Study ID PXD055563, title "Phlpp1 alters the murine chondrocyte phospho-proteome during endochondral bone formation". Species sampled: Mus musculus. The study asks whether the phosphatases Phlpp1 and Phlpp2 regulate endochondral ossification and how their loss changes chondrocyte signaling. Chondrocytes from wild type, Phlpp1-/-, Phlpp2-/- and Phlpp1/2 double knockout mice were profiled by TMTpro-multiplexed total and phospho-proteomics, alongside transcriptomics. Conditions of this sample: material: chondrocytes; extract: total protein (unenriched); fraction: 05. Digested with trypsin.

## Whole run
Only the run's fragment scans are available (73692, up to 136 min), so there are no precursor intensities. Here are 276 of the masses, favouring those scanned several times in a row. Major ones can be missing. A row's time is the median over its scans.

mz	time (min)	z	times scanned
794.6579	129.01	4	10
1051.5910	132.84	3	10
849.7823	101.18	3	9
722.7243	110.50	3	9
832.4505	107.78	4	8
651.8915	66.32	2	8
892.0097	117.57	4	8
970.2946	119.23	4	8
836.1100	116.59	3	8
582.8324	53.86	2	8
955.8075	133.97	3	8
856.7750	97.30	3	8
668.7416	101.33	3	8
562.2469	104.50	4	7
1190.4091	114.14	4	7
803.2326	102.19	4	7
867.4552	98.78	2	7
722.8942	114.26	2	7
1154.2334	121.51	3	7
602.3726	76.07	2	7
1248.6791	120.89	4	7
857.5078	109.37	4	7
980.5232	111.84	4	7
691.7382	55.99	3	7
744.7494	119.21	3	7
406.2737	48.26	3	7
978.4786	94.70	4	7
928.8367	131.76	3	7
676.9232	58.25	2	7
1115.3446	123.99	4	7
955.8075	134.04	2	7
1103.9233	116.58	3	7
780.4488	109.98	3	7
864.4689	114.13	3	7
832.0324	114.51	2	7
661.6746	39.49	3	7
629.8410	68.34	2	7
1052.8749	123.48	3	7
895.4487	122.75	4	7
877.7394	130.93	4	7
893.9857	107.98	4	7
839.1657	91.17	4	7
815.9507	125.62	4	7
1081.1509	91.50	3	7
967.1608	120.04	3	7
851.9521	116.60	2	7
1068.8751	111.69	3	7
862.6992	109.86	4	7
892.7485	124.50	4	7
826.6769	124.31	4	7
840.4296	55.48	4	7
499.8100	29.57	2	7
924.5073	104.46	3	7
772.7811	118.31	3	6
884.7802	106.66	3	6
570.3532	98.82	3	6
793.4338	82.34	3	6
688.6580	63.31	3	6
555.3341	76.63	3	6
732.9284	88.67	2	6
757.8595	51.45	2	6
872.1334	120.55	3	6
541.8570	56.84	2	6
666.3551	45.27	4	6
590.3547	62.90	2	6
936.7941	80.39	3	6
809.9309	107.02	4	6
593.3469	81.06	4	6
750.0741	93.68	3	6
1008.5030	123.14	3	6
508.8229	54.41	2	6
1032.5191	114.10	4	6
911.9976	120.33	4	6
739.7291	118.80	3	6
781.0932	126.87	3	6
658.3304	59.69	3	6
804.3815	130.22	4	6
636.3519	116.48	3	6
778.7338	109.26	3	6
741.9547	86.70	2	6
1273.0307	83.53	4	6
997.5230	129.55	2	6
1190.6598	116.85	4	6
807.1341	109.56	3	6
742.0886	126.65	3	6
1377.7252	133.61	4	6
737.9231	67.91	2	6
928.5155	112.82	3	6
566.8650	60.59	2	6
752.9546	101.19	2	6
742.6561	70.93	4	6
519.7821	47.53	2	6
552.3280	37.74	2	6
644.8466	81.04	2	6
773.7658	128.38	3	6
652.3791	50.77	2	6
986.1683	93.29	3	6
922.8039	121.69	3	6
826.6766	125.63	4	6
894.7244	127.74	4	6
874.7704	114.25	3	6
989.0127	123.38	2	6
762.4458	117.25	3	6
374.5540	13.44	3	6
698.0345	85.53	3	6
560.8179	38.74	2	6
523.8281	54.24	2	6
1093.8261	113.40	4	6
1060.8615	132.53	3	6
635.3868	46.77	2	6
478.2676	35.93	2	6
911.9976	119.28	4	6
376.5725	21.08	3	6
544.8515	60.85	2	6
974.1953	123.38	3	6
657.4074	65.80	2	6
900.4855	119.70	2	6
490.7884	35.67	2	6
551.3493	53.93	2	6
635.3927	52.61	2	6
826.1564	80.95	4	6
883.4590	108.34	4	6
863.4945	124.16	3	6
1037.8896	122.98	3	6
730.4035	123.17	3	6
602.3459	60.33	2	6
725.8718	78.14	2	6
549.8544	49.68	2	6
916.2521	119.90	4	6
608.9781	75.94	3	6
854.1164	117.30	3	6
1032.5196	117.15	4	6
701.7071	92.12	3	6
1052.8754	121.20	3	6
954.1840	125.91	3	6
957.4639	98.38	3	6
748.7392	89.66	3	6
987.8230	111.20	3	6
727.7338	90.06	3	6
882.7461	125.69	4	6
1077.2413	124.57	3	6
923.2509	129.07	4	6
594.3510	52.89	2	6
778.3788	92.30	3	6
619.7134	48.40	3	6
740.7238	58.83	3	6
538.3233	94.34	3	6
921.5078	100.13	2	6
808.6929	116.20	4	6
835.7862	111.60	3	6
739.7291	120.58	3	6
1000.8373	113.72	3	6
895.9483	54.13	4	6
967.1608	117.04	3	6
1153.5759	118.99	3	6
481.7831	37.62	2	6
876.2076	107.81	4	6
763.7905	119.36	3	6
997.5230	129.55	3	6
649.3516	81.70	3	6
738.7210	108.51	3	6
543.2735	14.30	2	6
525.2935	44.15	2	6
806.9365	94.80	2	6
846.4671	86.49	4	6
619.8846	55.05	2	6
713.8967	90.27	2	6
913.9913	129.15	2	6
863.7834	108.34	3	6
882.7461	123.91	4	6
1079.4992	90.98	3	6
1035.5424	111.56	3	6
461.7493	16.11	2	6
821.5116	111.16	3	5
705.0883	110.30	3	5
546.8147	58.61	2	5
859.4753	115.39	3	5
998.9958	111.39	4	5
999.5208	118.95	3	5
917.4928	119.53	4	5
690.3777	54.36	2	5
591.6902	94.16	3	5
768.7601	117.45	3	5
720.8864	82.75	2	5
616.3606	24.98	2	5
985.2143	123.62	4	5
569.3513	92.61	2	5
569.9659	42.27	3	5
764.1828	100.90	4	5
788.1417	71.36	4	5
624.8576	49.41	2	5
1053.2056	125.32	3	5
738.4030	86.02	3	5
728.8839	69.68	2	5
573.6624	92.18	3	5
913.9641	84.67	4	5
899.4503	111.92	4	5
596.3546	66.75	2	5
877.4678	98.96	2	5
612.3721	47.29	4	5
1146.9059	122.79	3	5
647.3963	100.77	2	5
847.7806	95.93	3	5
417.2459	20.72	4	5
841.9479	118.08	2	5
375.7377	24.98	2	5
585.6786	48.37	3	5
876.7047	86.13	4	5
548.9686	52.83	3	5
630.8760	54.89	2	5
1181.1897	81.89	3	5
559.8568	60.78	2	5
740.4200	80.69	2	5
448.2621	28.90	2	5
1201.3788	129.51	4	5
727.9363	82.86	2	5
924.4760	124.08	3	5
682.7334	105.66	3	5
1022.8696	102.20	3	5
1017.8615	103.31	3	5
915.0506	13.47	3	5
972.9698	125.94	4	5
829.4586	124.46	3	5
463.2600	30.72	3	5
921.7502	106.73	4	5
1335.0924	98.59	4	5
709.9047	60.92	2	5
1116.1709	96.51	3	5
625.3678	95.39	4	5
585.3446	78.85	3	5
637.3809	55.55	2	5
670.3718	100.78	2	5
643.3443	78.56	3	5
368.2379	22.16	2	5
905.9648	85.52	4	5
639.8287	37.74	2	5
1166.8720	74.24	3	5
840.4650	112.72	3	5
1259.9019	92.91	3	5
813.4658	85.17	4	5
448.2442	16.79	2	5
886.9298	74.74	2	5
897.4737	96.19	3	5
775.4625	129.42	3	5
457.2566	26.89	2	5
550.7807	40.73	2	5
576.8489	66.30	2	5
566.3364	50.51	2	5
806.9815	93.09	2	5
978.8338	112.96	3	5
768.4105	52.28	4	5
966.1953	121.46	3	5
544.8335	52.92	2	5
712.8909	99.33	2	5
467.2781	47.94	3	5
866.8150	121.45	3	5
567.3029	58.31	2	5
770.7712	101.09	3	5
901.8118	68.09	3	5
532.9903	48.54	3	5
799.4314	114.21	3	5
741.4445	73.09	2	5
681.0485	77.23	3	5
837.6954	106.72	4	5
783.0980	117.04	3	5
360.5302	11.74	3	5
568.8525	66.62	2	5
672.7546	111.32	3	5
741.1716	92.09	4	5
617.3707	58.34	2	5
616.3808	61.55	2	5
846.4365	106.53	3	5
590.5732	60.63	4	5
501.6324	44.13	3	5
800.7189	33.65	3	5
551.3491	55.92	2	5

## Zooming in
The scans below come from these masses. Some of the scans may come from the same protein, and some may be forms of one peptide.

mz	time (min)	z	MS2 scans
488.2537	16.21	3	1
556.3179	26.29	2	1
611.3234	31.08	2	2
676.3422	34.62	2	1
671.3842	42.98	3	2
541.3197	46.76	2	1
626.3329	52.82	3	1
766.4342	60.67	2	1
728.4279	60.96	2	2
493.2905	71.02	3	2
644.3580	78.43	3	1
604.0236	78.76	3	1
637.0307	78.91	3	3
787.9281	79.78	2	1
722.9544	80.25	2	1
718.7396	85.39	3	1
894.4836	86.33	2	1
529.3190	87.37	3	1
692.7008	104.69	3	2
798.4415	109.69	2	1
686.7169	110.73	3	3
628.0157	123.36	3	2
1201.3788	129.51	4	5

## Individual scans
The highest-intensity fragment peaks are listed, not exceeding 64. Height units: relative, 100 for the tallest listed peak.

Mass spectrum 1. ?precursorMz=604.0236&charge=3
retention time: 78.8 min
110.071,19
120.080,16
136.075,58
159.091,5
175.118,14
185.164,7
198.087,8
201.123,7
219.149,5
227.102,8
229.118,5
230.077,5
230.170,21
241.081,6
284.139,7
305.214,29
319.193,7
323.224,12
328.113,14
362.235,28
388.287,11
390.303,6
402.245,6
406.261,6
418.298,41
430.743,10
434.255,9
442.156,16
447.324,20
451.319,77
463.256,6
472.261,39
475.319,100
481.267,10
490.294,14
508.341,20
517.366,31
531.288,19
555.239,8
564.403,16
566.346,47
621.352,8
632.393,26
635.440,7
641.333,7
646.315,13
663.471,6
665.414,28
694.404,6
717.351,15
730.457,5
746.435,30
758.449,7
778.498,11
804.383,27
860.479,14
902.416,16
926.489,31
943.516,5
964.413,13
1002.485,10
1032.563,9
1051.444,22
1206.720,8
Possible sequences: {"[TMTpro]-LVDNNTALVDK[TMTpro]": "almost certain, 99%"}
Protein: Microtubule-associated tumor suppressor 1 homolog (Mtus1, Q5HZI1)
Marked peaks:
mz,ion
305.214,tag ion
390.303,a1
418.298,b1
451.319,y1
517.366,b2
566.346,y2
632.393,b3
665.414,y3
746.435,b4
778.498,y4
860.479,b5
943.516,b6-H2O
1032.563,b7

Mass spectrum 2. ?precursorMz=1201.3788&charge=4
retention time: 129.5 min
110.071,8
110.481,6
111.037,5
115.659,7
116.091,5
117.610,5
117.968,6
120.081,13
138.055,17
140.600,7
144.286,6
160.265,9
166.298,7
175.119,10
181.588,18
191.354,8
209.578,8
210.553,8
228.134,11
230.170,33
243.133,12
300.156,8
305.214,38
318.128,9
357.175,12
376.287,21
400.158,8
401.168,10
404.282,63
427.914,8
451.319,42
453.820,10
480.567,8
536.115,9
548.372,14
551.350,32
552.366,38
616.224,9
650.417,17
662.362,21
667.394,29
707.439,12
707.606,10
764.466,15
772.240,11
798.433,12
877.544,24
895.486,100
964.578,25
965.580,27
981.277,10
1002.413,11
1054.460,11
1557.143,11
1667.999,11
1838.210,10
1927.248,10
Possible sequences: {"[TMTpro]-VFVGGLSPDTSEEQIK[TMTpro]EYFGAFGEIENIELPMDTK[TMTpro]": "highly likely, 90%"}
Protein: Heterogeneous nuclear ribonucleoprotein D-like (Hnrnpdl, Q9Z130)
Marked peaks:
mz,ion
120.081,F immonium
228.134,internal NI
243.133,internal EI
300.156,internal GEI
305.214,tag ion
318.128,internal TSE
357.175,internal IEN
376.287,a1
401.168,internal SPDT
404.282,b1
451.319,y1
551.350,b2
552.366,y2
650.417,b3
667.394,y3
707.439,b4
764.466,b5
798.433,y4
877.544,b6
895.486,y5
964.578,b7
965.580,b7 isotope

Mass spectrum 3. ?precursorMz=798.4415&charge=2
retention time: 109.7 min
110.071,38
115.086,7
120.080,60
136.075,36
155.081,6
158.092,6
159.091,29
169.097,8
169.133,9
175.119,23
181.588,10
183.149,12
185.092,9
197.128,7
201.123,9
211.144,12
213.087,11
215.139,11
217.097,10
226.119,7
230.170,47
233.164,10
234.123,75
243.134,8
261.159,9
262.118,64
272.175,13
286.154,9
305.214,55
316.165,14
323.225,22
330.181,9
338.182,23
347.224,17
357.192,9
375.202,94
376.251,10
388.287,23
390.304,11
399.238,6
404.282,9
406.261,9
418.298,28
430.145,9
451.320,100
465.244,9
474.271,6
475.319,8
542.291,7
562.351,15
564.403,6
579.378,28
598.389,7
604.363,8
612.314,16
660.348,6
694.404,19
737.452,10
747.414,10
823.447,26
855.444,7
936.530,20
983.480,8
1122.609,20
Possible sequences: {"NFIVWLEDQK[TMTpro]": "almost certain, 99%"}
Protein: RNA transcription, translation and transport factor protein (RTRAF, Q9CQE8)
Marked peaks:
mz,ion
120.080,F immonium
159.091,W immonium
215.139,internal LE-CO
233.164,internal FI-CO
234.123,a2
243.134,internal LE
261.159,internal FI
262.118,b2
286.154,internal VW
305.214,tag ion
357.192,b3-H2O
375.202,b3
399.238,internal IVW
451.320,y1
474.271,b4
562.351,y2-NH3
579.378,y2
660.348,b5
694.404,y3
823.447,y4
936.530,y5
1122.609,y6

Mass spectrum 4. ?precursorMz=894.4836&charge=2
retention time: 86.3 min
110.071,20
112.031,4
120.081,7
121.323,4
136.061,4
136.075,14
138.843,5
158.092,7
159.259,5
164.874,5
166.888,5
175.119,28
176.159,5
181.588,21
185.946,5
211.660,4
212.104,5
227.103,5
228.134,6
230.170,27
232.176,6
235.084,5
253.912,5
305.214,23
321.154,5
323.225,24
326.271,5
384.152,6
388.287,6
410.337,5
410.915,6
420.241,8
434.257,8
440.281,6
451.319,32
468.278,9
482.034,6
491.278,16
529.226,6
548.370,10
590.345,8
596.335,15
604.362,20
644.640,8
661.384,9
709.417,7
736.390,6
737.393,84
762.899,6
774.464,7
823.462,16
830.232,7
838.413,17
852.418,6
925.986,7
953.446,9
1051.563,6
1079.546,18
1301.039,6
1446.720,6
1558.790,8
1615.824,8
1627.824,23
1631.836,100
Possible sequences: {"[TMTpro]-YQINIDGTVAAYR": "almost certain, 99%"}
Protein: Protein O-glucosyltransferase 2 (Poglut2, Q9JHP7)
Marked peaks:
mz,ion
136.075,Y immonium
158.092,y1-NH3
175.119,y1
305.214,tag ion
321.154,y2-NH3
440.281,a1
468.278,b1
596.335,b2
709.417,b3
737.393,y7
823.462,b4
852.418,y8
1051.563,b6
1079.546,y10

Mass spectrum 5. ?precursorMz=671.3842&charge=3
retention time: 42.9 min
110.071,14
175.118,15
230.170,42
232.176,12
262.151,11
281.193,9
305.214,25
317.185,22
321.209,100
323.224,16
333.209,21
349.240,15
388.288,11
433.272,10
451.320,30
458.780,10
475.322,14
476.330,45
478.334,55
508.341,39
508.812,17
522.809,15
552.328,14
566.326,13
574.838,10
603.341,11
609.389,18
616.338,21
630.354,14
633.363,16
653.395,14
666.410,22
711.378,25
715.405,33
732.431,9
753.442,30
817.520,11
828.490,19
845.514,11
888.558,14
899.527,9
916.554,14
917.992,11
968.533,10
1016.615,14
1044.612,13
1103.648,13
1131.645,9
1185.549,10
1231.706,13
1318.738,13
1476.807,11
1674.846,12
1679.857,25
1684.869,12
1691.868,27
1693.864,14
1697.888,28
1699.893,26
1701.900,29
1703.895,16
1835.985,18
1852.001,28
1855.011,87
Possible sequences: {"[TMTpro]-GRDVIAQSQSGTGK[TMTpro]": "almost certain, 99%"}
Protein: Eukaryotic initiation factor 4A-III (Eif4a3, Q91VC3)
Marked peaks:
mz,ion
305.214,tag ion
317.185,b3 2+
451.320,y1
458.780,b6 2+
508.341,y2
522.809,b7 2+
566.326,b8 2+
609.389,y3
616.338,b3-NH3
630.354,b9 2+
633.363,b3
666.410,y4
715.405,b4-NH3
732.431,b4
753.442,y5
817.520,a5
828.490,b5-NH3
845.514,b5
888.558,a6
899.527,b6-NH3
916.554,b6
968.533,y7
1016.615,a7
1044.612,b7
1103.648,a8
1131.645,b8
1476.807,y12-H2O

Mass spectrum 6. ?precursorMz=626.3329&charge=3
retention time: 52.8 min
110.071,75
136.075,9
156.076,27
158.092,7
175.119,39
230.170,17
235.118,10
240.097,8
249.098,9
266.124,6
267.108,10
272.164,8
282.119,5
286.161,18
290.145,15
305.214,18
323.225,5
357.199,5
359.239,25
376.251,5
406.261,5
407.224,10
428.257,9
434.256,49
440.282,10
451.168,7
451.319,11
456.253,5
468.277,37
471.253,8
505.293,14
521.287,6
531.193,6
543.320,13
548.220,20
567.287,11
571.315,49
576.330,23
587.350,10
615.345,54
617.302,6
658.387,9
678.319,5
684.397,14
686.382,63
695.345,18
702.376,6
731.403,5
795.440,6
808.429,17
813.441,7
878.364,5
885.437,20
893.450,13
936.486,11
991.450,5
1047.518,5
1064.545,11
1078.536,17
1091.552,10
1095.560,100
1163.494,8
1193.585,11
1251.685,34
Possible sequences: {"[TMTpro]-EHIEQQIQTYQR": "almost certain, 99%"}
Protein: Exocyst complex component 7 (Exoc7, O35250)
Marked peaks:
mz,ion
110.071,H immonium
136.075,Y immonium
158.092,y1-NH3
175.119,y1
286.161,b2 2+
305.214,tag ion
406.261,a1
407.224,b4 2+
434.256,b1
471.253,b5 2+
543.320,a2
567.287,y4
571.315,b2
678.319,y5-NH3
684.397,b3
695.345,y5
808.429,y6
813.441,b4
936.486,y7
1047.518,y8-NH3
1064.545,y8
1193.585,y9

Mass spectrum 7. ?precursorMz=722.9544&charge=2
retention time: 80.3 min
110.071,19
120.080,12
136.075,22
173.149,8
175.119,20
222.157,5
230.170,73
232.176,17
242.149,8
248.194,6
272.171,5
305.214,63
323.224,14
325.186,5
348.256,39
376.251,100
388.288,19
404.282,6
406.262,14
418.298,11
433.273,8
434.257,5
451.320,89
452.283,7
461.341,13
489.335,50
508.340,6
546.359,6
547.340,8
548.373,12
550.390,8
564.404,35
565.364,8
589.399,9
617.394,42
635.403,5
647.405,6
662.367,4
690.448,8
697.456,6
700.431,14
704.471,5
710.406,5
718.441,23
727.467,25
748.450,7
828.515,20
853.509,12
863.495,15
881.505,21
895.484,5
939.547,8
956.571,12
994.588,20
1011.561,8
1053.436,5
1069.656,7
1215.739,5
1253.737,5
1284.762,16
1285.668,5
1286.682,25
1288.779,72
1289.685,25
Possible sequences: {"[TMTpro]-AIQTYLK[TMTpro]": "almost certain, 99%"}
Protein: Protein mono-ADP-ribosyltransferase PARP3 (Parp3, Q3ULW8)
Marked peaks:
mz,ion
136.075,Y immonium
242.149,internal IQ
305.214,tag ion
348.256,a1
376.251,b1
451.320,y1
461.341,a2
489.335,b2
564.404,y2
589.399,a3
617.394,b3
690.448,a4
700.431,b4-H2O
718.441,b4
727.467,y3
828.515,y4
853.509,a5
863.495,b5-H2O
881.505,b5
939.547,y5-NH3
956.571,y5
994.588,b6
1069.656,y6

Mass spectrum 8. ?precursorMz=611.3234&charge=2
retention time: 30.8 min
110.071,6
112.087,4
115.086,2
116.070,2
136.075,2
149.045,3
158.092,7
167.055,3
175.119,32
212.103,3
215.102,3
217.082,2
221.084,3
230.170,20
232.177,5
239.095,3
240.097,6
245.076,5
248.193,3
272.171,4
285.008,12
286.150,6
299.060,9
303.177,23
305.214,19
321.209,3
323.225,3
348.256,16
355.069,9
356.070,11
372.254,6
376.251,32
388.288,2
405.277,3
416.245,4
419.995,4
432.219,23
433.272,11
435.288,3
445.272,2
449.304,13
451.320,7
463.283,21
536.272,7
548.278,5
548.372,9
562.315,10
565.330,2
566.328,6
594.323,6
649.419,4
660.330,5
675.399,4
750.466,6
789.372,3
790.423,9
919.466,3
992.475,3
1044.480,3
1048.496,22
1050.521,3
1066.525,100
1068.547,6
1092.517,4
Possible sequences: {"[TMTpro]-QEIDEQR": "almost certain, 99%"}
Protein: Cerebellar degeneration-related protein 2 (Cdr2, P97817)
Marked peaks:
mz,ion
112.087,R-NH3 immonium
158.092,y1-NH3
175.119,y1
286.150,y2-NH3
303.177,y2
305.214,tag ion
405.277,a1
432.219,y3
433.272,b1
562.315,b2
660.330,y5
675.399,b3
789.372,y6
790.423,b4
919.466,b5

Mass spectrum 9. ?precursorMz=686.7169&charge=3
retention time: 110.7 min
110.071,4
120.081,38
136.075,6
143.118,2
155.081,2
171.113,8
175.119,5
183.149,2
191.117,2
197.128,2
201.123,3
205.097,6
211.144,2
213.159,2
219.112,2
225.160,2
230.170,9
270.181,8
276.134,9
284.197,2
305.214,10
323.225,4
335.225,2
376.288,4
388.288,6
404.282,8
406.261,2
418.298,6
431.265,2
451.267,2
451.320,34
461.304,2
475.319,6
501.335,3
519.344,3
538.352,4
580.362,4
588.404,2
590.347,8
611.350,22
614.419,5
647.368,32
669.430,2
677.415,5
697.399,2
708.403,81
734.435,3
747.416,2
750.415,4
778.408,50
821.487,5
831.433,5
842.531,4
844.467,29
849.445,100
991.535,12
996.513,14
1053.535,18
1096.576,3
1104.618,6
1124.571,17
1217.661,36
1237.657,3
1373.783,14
Possible sequences: {"[TMTpro]-VADGMAFGALLPC[Carbamidomethyl]K[TMTpro]": "almost certain, 99%"}
Protein: Poly [ADP-ribose] polymerase 1 (Parp1, P11103)
Marked peaks:
mz,ion
120.081,F immonium
183.149,internal LP-CO
191.117,internal AF-CO
205.097,internal FG
211.144,internal LP
219.112,internal AF
276.134,internal AFG
305.214,tag ion
376.288,a1
404.282,b1
451.320,y1
475.319,b2
590.347,b3
611.350,y2
647.368,b4
708.403,y3
750.415,a5
778.408,b5
821.487,y4
831.433,b6-H2O
849.445,b6
996.513,b7
1053.535,b8
1096.576,a9
1124.571,b9
1237.657,b10

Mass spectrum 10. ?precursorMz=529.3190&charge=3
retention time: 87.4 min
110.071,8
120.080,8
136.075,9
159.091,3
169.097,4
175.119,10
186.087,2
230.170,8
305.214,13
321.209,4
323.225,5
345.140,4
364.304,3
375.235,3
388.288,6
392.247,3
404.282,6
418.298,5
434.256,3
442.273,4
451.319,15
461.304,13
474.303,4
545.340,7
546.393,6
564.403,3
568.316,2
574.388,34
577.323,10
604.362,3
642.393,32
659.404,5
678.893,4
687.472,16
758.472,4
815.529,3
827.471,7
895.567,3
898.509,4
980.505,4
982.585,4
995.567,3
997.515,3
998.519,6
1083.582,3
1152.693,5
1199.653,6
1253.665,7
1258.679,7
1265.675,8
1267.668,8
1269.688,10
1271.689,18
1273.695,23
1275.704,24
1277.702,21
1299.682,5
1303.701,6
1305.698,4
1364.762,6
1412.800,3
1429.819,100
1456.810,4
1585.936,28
Possible sequences: none found

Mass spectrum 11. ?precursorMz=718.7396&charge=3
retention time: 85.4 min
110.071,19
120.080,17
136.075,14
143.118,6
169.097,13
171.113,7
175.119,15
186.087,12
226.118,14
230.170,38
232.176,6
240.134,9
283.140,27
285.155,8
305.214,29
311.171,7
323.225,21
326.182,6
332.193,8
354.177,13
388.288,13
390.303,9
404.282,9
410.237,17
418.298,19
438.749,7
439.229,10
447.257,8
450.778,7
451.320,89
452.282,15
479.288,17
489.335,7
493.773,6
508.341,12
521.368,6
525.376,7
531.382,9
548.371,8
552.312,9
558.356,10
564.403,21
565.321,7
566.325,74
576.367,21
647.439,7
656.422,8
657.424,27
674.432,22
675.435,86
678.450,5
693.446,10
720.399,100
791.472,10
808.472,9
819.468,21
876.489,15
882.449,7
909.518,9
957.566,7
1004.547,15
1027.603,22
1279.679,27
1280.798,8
Possible sequences: {"[TMTpro]-FNPGVGQVAATDEIK[TMTpro]": "almost certain, 99%"}
Protein: E3 ubiquitin-protein ligase UBR2 (Ubr2, Q6WKZ8)
Marked peaks:
mz,ion
120.080,F immonium
143.118,internal VA-CO
171.113,internal VA
186.087,internal GQ
285.155,internal VGQ
305.214,tag ion
311.171,internal PGVG
439.229,internal PGVGQ
451.320,y1
452.282,b1
564.403,y2
566.325,b2
675.435,y3-H2O
693.446,y3
720.399,b4
791.472,a5
808.472,y4
819.468,b5
876.489,b6
909.518,y5
1004.547,b7

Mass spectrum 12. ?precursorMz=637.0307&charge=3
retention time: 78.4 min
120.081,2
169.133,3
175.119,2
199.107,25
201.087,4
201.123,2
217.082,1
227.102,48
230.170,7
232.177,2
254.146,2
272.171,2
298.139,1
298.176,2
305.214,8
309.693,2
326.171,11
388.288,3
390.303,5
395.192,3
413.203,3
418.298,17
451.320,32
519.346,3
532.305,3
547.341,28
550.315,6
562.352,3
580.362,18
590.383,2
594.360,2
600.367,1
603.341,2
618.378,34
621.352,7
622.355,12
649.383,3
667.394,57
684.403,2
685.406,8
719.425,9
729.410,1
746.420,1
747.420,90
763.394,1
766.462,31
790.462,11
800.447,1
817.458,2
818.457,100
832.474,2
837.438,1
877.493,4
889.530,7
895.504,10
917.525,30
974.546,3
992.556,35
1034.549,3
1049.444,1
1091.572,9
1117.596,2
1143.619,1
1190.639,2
Possible sequences: {"[TMTpro]-LEAEAVPEVSEK[TMTpro]": "almost certain, 99%"}
Protein: Glutaredoxin-3 (Glrx3, Q9CQM9)
Marked peaks:
mz,ion
199.107,internal PE-CO
201.087,internal EA
217.082,internal SE
227.102,internal PE
305.214,tag ion
326.171,internal VPE
390.303,a1
413.203,internal PEVS
418.298,b1
451.320,y1
519.346,a2
547.341,b2
562.352,y2-H2O
580.362,y2
590.383,a3
600.367,b3-H2O
618.378,b3
649.383,y3-H2O
667.394,y3
719.425,a4
729.410,b4-H2O
747.420,b4
766.462,y4
790.462,a5
800.447,b5-H2O
818.457,b5
877.493,y5-H2O
889.530,a6
895.504,y5
917.525,b6
974.546,y6-H2O
992.556,y6
1143.619,b8

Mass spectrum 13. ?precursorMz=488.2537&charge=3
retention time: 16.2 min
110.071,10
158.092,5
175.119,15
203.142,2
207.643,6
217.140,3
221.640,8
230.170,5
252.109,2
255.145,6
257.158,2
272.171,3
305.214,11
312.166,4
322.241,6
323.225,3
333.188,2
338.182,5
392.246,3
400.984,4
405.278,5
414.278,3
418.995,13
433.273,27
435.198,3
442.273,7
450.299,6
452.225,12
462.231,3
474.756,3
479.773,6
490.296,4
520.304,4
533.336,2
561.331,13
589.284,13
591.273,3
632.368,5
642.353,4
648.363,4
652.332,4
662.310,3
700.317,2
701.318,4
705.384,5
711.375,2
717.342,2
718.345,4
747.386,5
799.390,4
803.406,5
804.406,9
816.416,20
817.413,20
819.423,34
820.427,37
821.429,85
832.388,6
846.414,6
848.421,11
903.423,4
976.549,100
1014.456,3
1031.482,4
Possible sequences: {"[TMTpro]-QQANQHNYR": "almost certain, 99%"}
Protein: PH-interacting protein (Phip, Q8VDD9)
Marked peaks:
mz,ion
110.071,H immonium
158.092,y1-NH3
175.119,y1
305.214,tag ion
338.182,y2
405.278,a1
433.273,b1
435.198,y3-NH3
452.225,y3
533.336,a2
561.331,b2
589.284,y4
632.368,b3
700.317,y5-NH3
717.342,y5

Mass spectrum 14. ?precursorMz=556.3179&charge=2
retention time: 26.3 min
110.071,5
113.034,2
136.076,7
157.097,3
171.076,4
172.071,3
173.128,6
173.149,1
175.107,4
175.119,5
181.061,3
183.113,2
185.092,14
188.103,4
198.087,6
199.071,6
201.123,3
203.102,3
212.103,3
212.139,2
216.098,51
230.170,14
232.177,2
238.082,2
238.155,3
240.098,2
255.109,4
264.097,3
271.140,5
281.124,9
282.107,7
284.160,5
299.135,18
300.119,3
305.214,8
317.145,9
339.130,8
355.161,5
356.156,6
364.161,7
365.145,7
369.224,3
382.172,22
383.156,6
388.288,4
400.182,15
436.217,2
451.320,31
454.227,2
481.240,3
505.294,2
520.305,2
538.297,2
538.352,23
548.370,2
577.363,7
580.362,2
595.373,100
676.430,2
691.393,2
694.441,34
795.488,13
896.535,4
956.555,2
Possible sequences: {"TNTTVGSK[TMTpro]": "almost certain, 99%"}
Protein: Microtubule-associated tumor suppressor 1 homolog (Mtus1, Q5HZI1)
Marked peaks:
mz,ion
157.097,internal VG
173.128,internal TV-CO
175.107,internal TT-CO
183.113,internal TV-H2O
185.092,internal TT-H2O
188.103,a2
198.087,b2-H2O
199.071,b2-NH3
201.123,internal TV
203.102,internal TT
216.098,b2
299.135,b3-H2O
300.119,b3-NH3
305.214,tag ion
317.145,b3
400.182,b4-H2O
451.320,y1
538.352,y2
577.363,y3-H2O
595.373,y3
676.430,y4-H2O
694.441,y4
795.488,y5
896.535,y6

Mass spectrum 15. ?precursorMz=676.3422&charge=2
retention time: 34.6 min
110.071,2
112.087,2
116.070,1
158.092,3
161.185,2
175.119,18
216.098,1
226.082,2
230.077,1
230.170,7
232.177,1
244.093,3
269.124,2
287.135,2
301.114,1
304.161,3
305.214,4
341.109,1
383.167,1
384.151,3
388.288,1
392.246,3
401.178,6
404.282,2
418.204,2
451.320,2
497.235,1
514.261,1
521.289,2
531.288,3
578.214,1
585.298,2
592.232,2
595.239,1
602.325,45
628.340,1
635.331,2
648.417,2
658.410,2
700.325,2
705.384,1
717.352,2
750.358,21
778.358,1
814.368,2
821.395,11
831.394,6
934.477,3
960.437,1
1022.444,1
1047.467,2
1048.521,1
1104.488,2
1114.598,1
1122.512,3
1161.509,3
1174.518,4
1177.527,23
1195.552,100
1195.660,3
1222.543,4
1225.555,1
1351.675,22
Possible sequences: {"[TMTpro]-SENDALNER": "almost certain, 99%"}
Protein: Microtubule-associated tumor suppressor 1 homolog (Mtus1, Q5HZI1)
Marked peaks:
mz,ion
112.087,R-NH3 immonium
158.092,y1-NH3
175.119,y1
287.135,y2-NH3
301.114,internal NDA
304.161,y2
305.214,tag ion
392.246,b1
401.178,y3-NH3
418.204,y3
514.261,y4-NH3
521.289,b2
531.288,y4
585.298,y5-NH3
602.325,y5
635.331,b3
700.325,y6-NH3
717.352,y6
750.358,b4
814.368,y7-NH3
821.395,b5
831.394,y7
934.477,b6
960.437,y8
1048.521,b7
1351.675,parent

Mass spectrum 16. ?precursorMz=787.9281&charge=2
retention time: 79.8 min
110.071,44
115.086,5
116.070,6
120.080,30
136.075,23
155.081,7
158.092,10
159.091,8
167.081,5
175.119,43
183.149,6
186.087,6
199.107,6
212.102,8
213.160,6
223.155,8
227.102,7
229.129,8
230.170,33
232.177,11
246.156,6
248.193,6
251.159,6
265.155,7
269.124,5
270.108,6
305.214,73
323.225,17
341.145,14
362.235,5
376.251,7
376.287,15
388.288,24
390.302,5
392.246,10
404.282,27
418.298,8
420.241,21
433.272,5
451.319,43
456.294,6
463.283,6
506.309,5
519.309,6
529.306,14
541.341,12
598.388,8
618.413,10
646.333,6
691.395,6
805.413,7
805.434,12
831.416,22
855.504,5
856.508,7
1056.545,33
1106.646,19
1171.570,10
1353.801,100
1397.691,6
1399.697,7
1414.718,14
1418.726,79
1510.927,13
Possible sequences: {"[TMTpro]-VDTANYTFIAR": "almost certain, 99%"}
Protein: Microtubule-associated tumor suppressor 1 homolog (Mtus1, Q5HZI1)
Marked peaks:
mz,ion
120.080,F immonium
136.075,Y immonium
158.092,y1-NH3
175.119,y1
229.129,y2-NH3
246.156,y2
305.214,tag ion
376.287,a1
404.282,b1
506.309,y4
519.309,b2
691.395,b4
805.434,b5
1056.545,y9
1171.570,y10

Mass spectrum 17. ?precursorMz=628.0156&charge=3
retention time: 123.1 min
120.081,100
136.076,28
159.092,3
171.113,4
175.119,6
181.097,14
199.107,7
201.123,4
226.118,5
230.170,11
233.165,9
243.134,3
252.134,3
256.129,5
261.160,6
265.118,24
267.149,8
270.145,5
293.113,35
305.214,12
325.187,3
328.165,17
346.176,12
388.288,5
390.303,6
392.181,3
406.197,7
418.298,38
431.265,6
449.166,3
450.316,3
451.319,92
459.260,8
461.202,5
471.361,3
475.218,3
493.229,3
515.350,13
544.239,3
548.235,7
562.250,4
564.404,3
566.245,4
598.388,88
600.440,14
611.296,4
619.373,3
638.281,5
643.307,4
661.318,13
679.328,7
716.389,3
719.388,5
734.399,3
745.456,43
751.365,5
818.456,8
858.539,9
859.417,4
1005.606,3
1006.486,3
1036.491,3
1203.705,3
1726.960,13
Possible sequences: {"YEISSVPTFLFFK[TMTpro]": "almost certain, 99%"}
Protein: Glutaredoxin-3 (Glrx3, Q9CQM9)
Marked peaks:
mz,ion
120.081,F immonium
136.076,Y immonium
171.113,internal PT-CO
181.097,internal PT-H2O
199.107,internal PT
201.123,internal IS
233.165,internal FL-CO
243.134,internal EI
261.160,internal FL
265.118,a2
293.113,b2
305.214,tag ion
328.165,internal PTF-H2O
346.176,internal PTF
406.197,b3
451.319,y1
459.260,internal PTFL
475.218,b4-H2O
493.229,b4
562.250,b5-H2O
598.388,y2
661.318,b6-H2O
679.328,b6
745.456,y3
858.539,y4
859.417,b8-H2O
1005.606,y5
1006.486,b9-H2O
1203.705,y7

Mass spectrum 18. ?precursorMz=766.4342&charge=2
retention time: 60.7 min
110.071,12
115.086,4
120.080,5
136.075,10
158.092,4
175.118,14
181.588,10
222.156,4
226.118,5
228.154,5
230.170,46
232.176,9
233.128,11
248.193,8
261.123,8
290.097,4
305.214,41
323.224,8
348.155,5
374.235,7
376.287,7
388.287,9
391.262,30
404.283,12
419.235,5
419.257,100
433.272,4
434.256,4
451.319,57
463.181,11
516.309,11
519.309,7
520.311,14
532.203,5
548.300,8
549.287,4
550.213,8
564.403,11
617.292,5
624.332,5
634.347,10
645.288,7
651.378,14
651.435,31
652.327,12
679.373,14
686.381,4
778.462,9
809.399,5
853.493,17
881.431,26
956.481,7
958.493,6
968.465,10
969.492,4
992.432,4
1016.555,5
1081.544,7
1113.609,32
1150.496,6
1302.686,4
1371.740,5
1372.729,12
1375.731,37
Possible sequences: {"[TMTpro]-NPYSDSIK[TMTpro]": "almost certain, 99%"}
Protein: E3 ubiquitin-protein ligase UBR2 (Ubr2, Q6WKZ8)
Marked peaks:
mz,ion
136.075,Y immonium
233.128,internal PY-CO
261.123,internal PY
290.097,internal SDS
305.214,tag ion
348.155,internal PYS
391.262,a1
419.257,b1
451.319,y1
463.181,internal PYSD
516.309,b2
548.300,y7-H2O 2+
550.213,internal PYSDS
564.403,y2
651.378,a3
651.435,y3
679.373,b3
853.493,y5
881.431,b5
968.465,b6
1016.555,y6
1081.544,b7
1113.609,y7

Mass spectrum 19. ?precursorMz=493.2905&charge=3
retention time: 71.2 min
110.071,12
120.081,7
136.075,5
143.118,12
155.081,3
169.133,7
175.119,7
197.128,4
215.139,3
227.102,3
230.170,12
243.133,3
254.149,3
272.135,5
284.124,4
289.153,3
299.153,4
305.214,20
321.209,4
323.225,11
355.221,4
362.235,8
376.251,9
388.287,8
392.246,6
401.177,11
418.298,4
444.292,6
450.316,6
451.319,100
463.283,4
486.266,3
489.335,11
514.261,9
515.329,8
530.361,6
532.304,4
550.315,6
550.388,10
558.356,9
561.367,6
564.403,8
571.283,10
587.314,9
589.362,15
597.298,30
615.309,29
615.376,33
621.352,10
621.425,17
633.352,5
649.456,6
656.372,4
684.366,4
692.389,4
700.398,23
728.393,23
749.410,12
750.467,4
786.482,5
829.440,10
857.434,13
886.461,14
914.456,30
Possible sequences: {"RDELTLEGIK[TMTpro]": "almost certain, 99%"}
Protein: Eukaryotic initiation factor 4A-III (Eif4a3, Q91VC3)
Marked peaks:
mz,ion
197.128,internal LT-H2O
215.139,internal LT
243.133,internal EL
272.135,b2
299.153,b5-H2O 2+
305.214,tag ion
401.177,b3
451.319,y1
486.266,a4
514.261,b4
564.403,y2
587.314,a5
597.298,b5-H2O
615.309,b5
621.425,y3
700.398,a6
728.393,b6
750.467,y4
829.440,a7
857.434,b7
886.461,a8
914.456,b8

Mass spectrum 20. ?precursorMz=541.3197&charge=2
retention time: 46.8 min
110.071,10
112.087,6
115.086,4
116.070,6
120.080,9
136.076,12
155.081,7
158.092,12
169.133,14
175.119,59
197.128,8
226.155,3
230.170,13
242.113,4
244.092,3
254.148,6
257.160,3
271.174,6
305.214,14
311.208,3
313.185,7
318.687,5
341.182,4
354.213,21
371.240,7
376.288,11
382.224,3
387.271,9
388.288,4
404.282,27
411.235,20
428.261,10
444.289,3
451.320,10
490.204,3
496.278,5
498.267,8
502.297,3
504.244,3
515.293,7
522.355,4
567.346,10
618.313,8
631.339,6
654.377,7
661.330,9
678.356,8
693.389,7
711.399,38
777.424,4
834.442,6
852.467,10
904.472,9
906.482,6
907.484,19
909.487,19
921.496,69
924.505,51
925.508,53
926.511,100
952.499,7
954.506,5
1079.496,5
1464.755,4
Possible sequences: {"[TMTpro]-VYSGPVR": "almost certain, 99%"}
Protein: Protein mono-ADP-ribosyltransferase PARP3 (Parp3, Q3ULW8)
Marked peaks:
mz,ion
112.087,R-NH3 immonium
136.076,Y immonium
158.092,y1-NH3
175.119,y1
242.113,internal SGP
254.148,internal GPV
257.160,y2-NH3
305.214,tag ion
341.182,internal SGPV
354.213,y3-NH3
371.240,y3
376.288,a1
404.282,b1
411.235,y4-NH3
428.261,y4
498.267,y5-NH3
515.293,y5
567.346,b2
654.377,b3
661.330,y6-NH3
678.356,y6
693.389,b4-H2O
711.399,b4

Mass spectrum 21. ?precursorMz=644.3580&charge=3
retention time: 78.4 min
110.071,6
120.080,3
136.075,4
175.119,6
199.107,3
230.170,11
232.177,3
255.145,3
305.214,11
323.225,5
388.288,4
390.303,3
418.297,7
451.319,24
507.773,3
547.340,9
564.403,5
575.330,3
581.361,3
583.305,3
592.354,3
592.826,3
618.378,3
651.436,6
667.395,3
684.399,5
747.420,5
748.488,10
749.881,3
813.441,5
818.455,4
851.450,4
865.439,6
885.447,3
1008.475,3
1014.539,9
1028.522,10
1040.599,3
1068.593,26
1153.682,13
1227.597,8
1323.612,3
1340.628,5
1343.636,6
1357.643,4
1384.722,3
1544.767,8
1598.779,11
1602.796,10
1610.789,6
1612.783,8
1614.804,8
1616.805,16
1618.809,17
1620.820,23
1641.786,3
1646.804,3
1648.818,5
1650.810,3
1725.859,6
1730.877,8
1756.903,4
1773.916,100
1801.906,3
Possible sequences: {"[TMTpro]-LEAEAVPEVSEK[TMTpro], carrying a sodium ion in place of a proton (+21.982 Da) at an undetermined site": "about even, 40%"}
Protein: Glutaredoxin-3 (Glrx3, Q9CQM9), if the peptide is right
Marked peaks:
mz,ion
305.214,tag ion
390.303,a1
418.297,b1
451.319,y1
507.773,y6 2+
547.340,b2
592.826,y8 2+
618.378,b3
667.395,y3
747.420,b4
818.455,b5
1014.539,y6
1384.722,y10

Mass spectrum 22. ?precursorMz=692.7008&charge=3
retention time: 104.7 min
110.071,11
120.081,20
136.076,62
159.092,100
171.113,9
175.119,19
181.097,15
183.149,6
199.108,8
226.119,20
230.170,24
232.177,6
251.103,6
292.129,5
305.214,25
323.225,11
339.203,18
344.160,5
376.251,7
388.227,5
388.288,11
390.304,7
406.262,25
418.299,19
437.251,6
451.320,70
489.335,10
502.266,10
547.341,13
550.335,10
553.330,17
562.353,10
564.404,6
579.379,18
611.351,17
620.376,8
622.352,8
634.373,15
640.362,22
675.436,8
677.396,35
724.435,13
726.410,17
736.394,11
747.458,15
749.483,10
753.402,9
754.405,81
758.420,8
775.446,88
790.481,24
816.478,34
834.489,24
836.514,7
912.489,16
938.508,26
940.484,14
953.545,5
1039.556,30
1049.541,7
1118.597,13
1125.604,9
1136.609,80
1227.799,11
Possible sequences: {"[TMTpro]-TFSNWPTYPQLYVR": "almost certain, 99%"}
Protein: Glutaredoxin-3 (Glrx3, Q9CQM9)
Marked peaks:
mz,ion
120.081,F immonium
136.076,Y immonium
159.092,W immonium
171.113,internal PT-CO
175.119,y1
181.097,internal PT-H2O
199.108,internal PT
226.119,internal PQ
305.214,tag ion
339.203,internal PQL
388.227,y6 2+
406.262,b1
437.251,y3
502.266,internal YPQL
550.335,y4
553.330,b2
622.352,b3-H2O
640.362,b3
726.410,a4
736.394,b4-H2O
754.405,b4
758.420,y6-NH3
775.446,y6
912.489,a5
938.508,y7
940.484,b5
1039.556,y8
1118.597,y9-H2O
1136.609,y9

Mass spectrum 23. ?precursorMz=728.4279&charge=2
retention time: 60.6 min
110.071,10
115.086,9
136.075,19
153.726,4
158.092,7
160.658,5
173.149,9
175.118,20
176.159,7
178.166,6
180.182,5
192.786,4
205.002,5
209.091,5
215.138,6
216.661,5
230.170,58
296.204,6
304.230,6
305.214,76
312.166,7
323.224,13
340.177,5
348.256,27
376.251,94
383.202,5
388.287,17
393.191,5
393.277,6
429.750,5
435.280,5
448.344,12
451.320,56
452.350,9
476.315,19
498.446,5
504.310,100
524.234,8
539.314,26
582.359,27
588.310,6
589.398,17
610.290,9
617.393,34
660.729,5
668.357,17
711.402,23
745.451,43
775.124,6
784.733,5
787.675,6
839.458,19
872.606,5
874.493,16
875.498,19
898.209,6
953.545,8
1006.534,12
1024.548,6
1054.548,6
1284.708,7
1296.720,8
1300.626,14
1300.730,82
Possible sequences: {"[TMTpro]-AQIQEMK[TMTpro]": "highly likely, 85%", "[TMTpro]-AQLQEMK[TMTpro]": "less likely, 15%"}
Protein: Coiled-coil domain-containing protein 25 (Ccdc25, Q78PG9)
Marked peaks, taking the likeliest candidate:
mz,ion
305.214,tag ion
348.256,a1
376.251,b1
451.320,y1
476.315,a2
504.310,b2
582.359,y2
589.398,a3
617.393,b3
711.402,y3
745.451,b4
839.458,y4
874.493,b5

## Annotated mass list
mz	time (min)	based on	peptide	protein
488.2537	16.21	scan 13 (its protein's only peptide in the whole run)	[TMTpro]-QQANQHNYR	Phip (rests on one peptide)
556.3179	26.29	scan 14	TNTTVGSK[TMTpro]	Mtus1
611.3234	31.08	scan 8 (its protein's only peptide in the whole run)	[TMTpro]-QEIDEQR	Cdr2 (rests on one peptide)
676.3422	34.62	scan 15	[TMTpro]-SENDALNER	Mtus1
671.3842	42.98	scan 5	[TMTpro]-GRDVIAQSQSGTGK[TMTpro]	Eif4a3
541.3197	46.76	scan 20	[TMTpro]-VYSGPVR	Parp3
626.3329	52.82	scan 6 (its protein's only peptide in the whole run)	[TMTpro]-EHIEQQIQTYQR	Exoc7 (rests on one peptide)
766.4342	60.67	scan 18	[TMTpro]-NPYSDSIK[TMTpro]	Ubr2
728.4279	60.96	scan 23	[TMTpro]-AQIQEMK[TMTpro]	Ccdc25
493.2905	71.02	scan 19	RDELTLEGIK[TMTpro]	Eif4a3
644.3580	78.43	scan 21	[TMTpro]-LEAEAVPEVSEK[TMTpro] and a sodium ion in place of a proton (+21.982 Da), position not fixed by the fragments (only a guess)	Glrx3, if the peptide is right
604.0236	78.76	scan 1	[TMTpro]-LVDNNTALVDK[TMTpro]	Mtus1
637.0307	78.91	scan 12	[TMTpro]-LEAEAVPEVSEK[TMTpro]	Glrx3
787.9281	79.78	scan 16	[TMTpro]-VDTANYTFIAR	Mtus1
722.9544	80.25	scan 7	[TMTpro]-AIQTYLK[TMTpro]	Parp3
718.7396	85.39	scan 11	[TMTpro]-FNPGVGQVAATDEIK[TMTpro]	Ubr2
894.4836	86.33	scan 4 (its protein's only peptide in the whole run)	[TMTpro]-YQINIDGTVAAYR	Poglut2 (rests on one peptide)
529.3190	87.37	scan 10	no label	-
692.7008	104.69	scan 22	[TMTpro]-TFSNWPTYPQLYVR	Glrx3
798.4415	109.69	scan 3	NFIVWLEDQK[TMTpro]	RTRAF
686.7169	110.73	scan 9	[TMTpro]-VADGMAFGALLPC[Carbamidomethyl]K[TMTpro]	Parp1
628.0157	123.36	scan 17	YEISSVPTFLFFK[TMTpro]	Glrx3
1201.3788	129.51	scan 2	[TMTpro]-VFVGGLSPDTSEEQIK[TMTpro]EYFGAFGEIENIELPMDTK[TMTpro]	Hnrnpdl

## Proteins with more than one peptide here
- Scans 1, 14, 15 and 16: 4 peptides of Microtubule-associated tumor suppressor 1 homolog (Mtus1, Q5HZI1). These scans cover residues 164-174, 478-485, 1044-1052 and 1107-1117 of its 1210 residues.
- Scans 5 and 19: 2 peptides of Eukaryotic initiation factor 4A-III (Eif4a3, Q91VC3). These scans cover residues 75-88 and 243-252 of its 411 residues.
- Scans 7 and 20: 2 peptides of Protein mono-ADP-ribosyltransferase PARP3 (Parp3, Q3ULW8). These scans cover residues 170-176 and 338-344 of its 533 residues.
- Scans 11 and 18: 2 peptides of E3 ubiquitin-protein ligase UBR2 (Ubr2, Q6WKZ8). These scans cover residues 765-779 and 1295-1302 of its 1755 residues.
- Scans 12, 17 and 22: 3 peptides of Glutaredoxin-3 (Glrx3, Q9CQM9). These scans cover residues 70-94 and 297-310 of its 337 residues. Scan 21 may belong here too.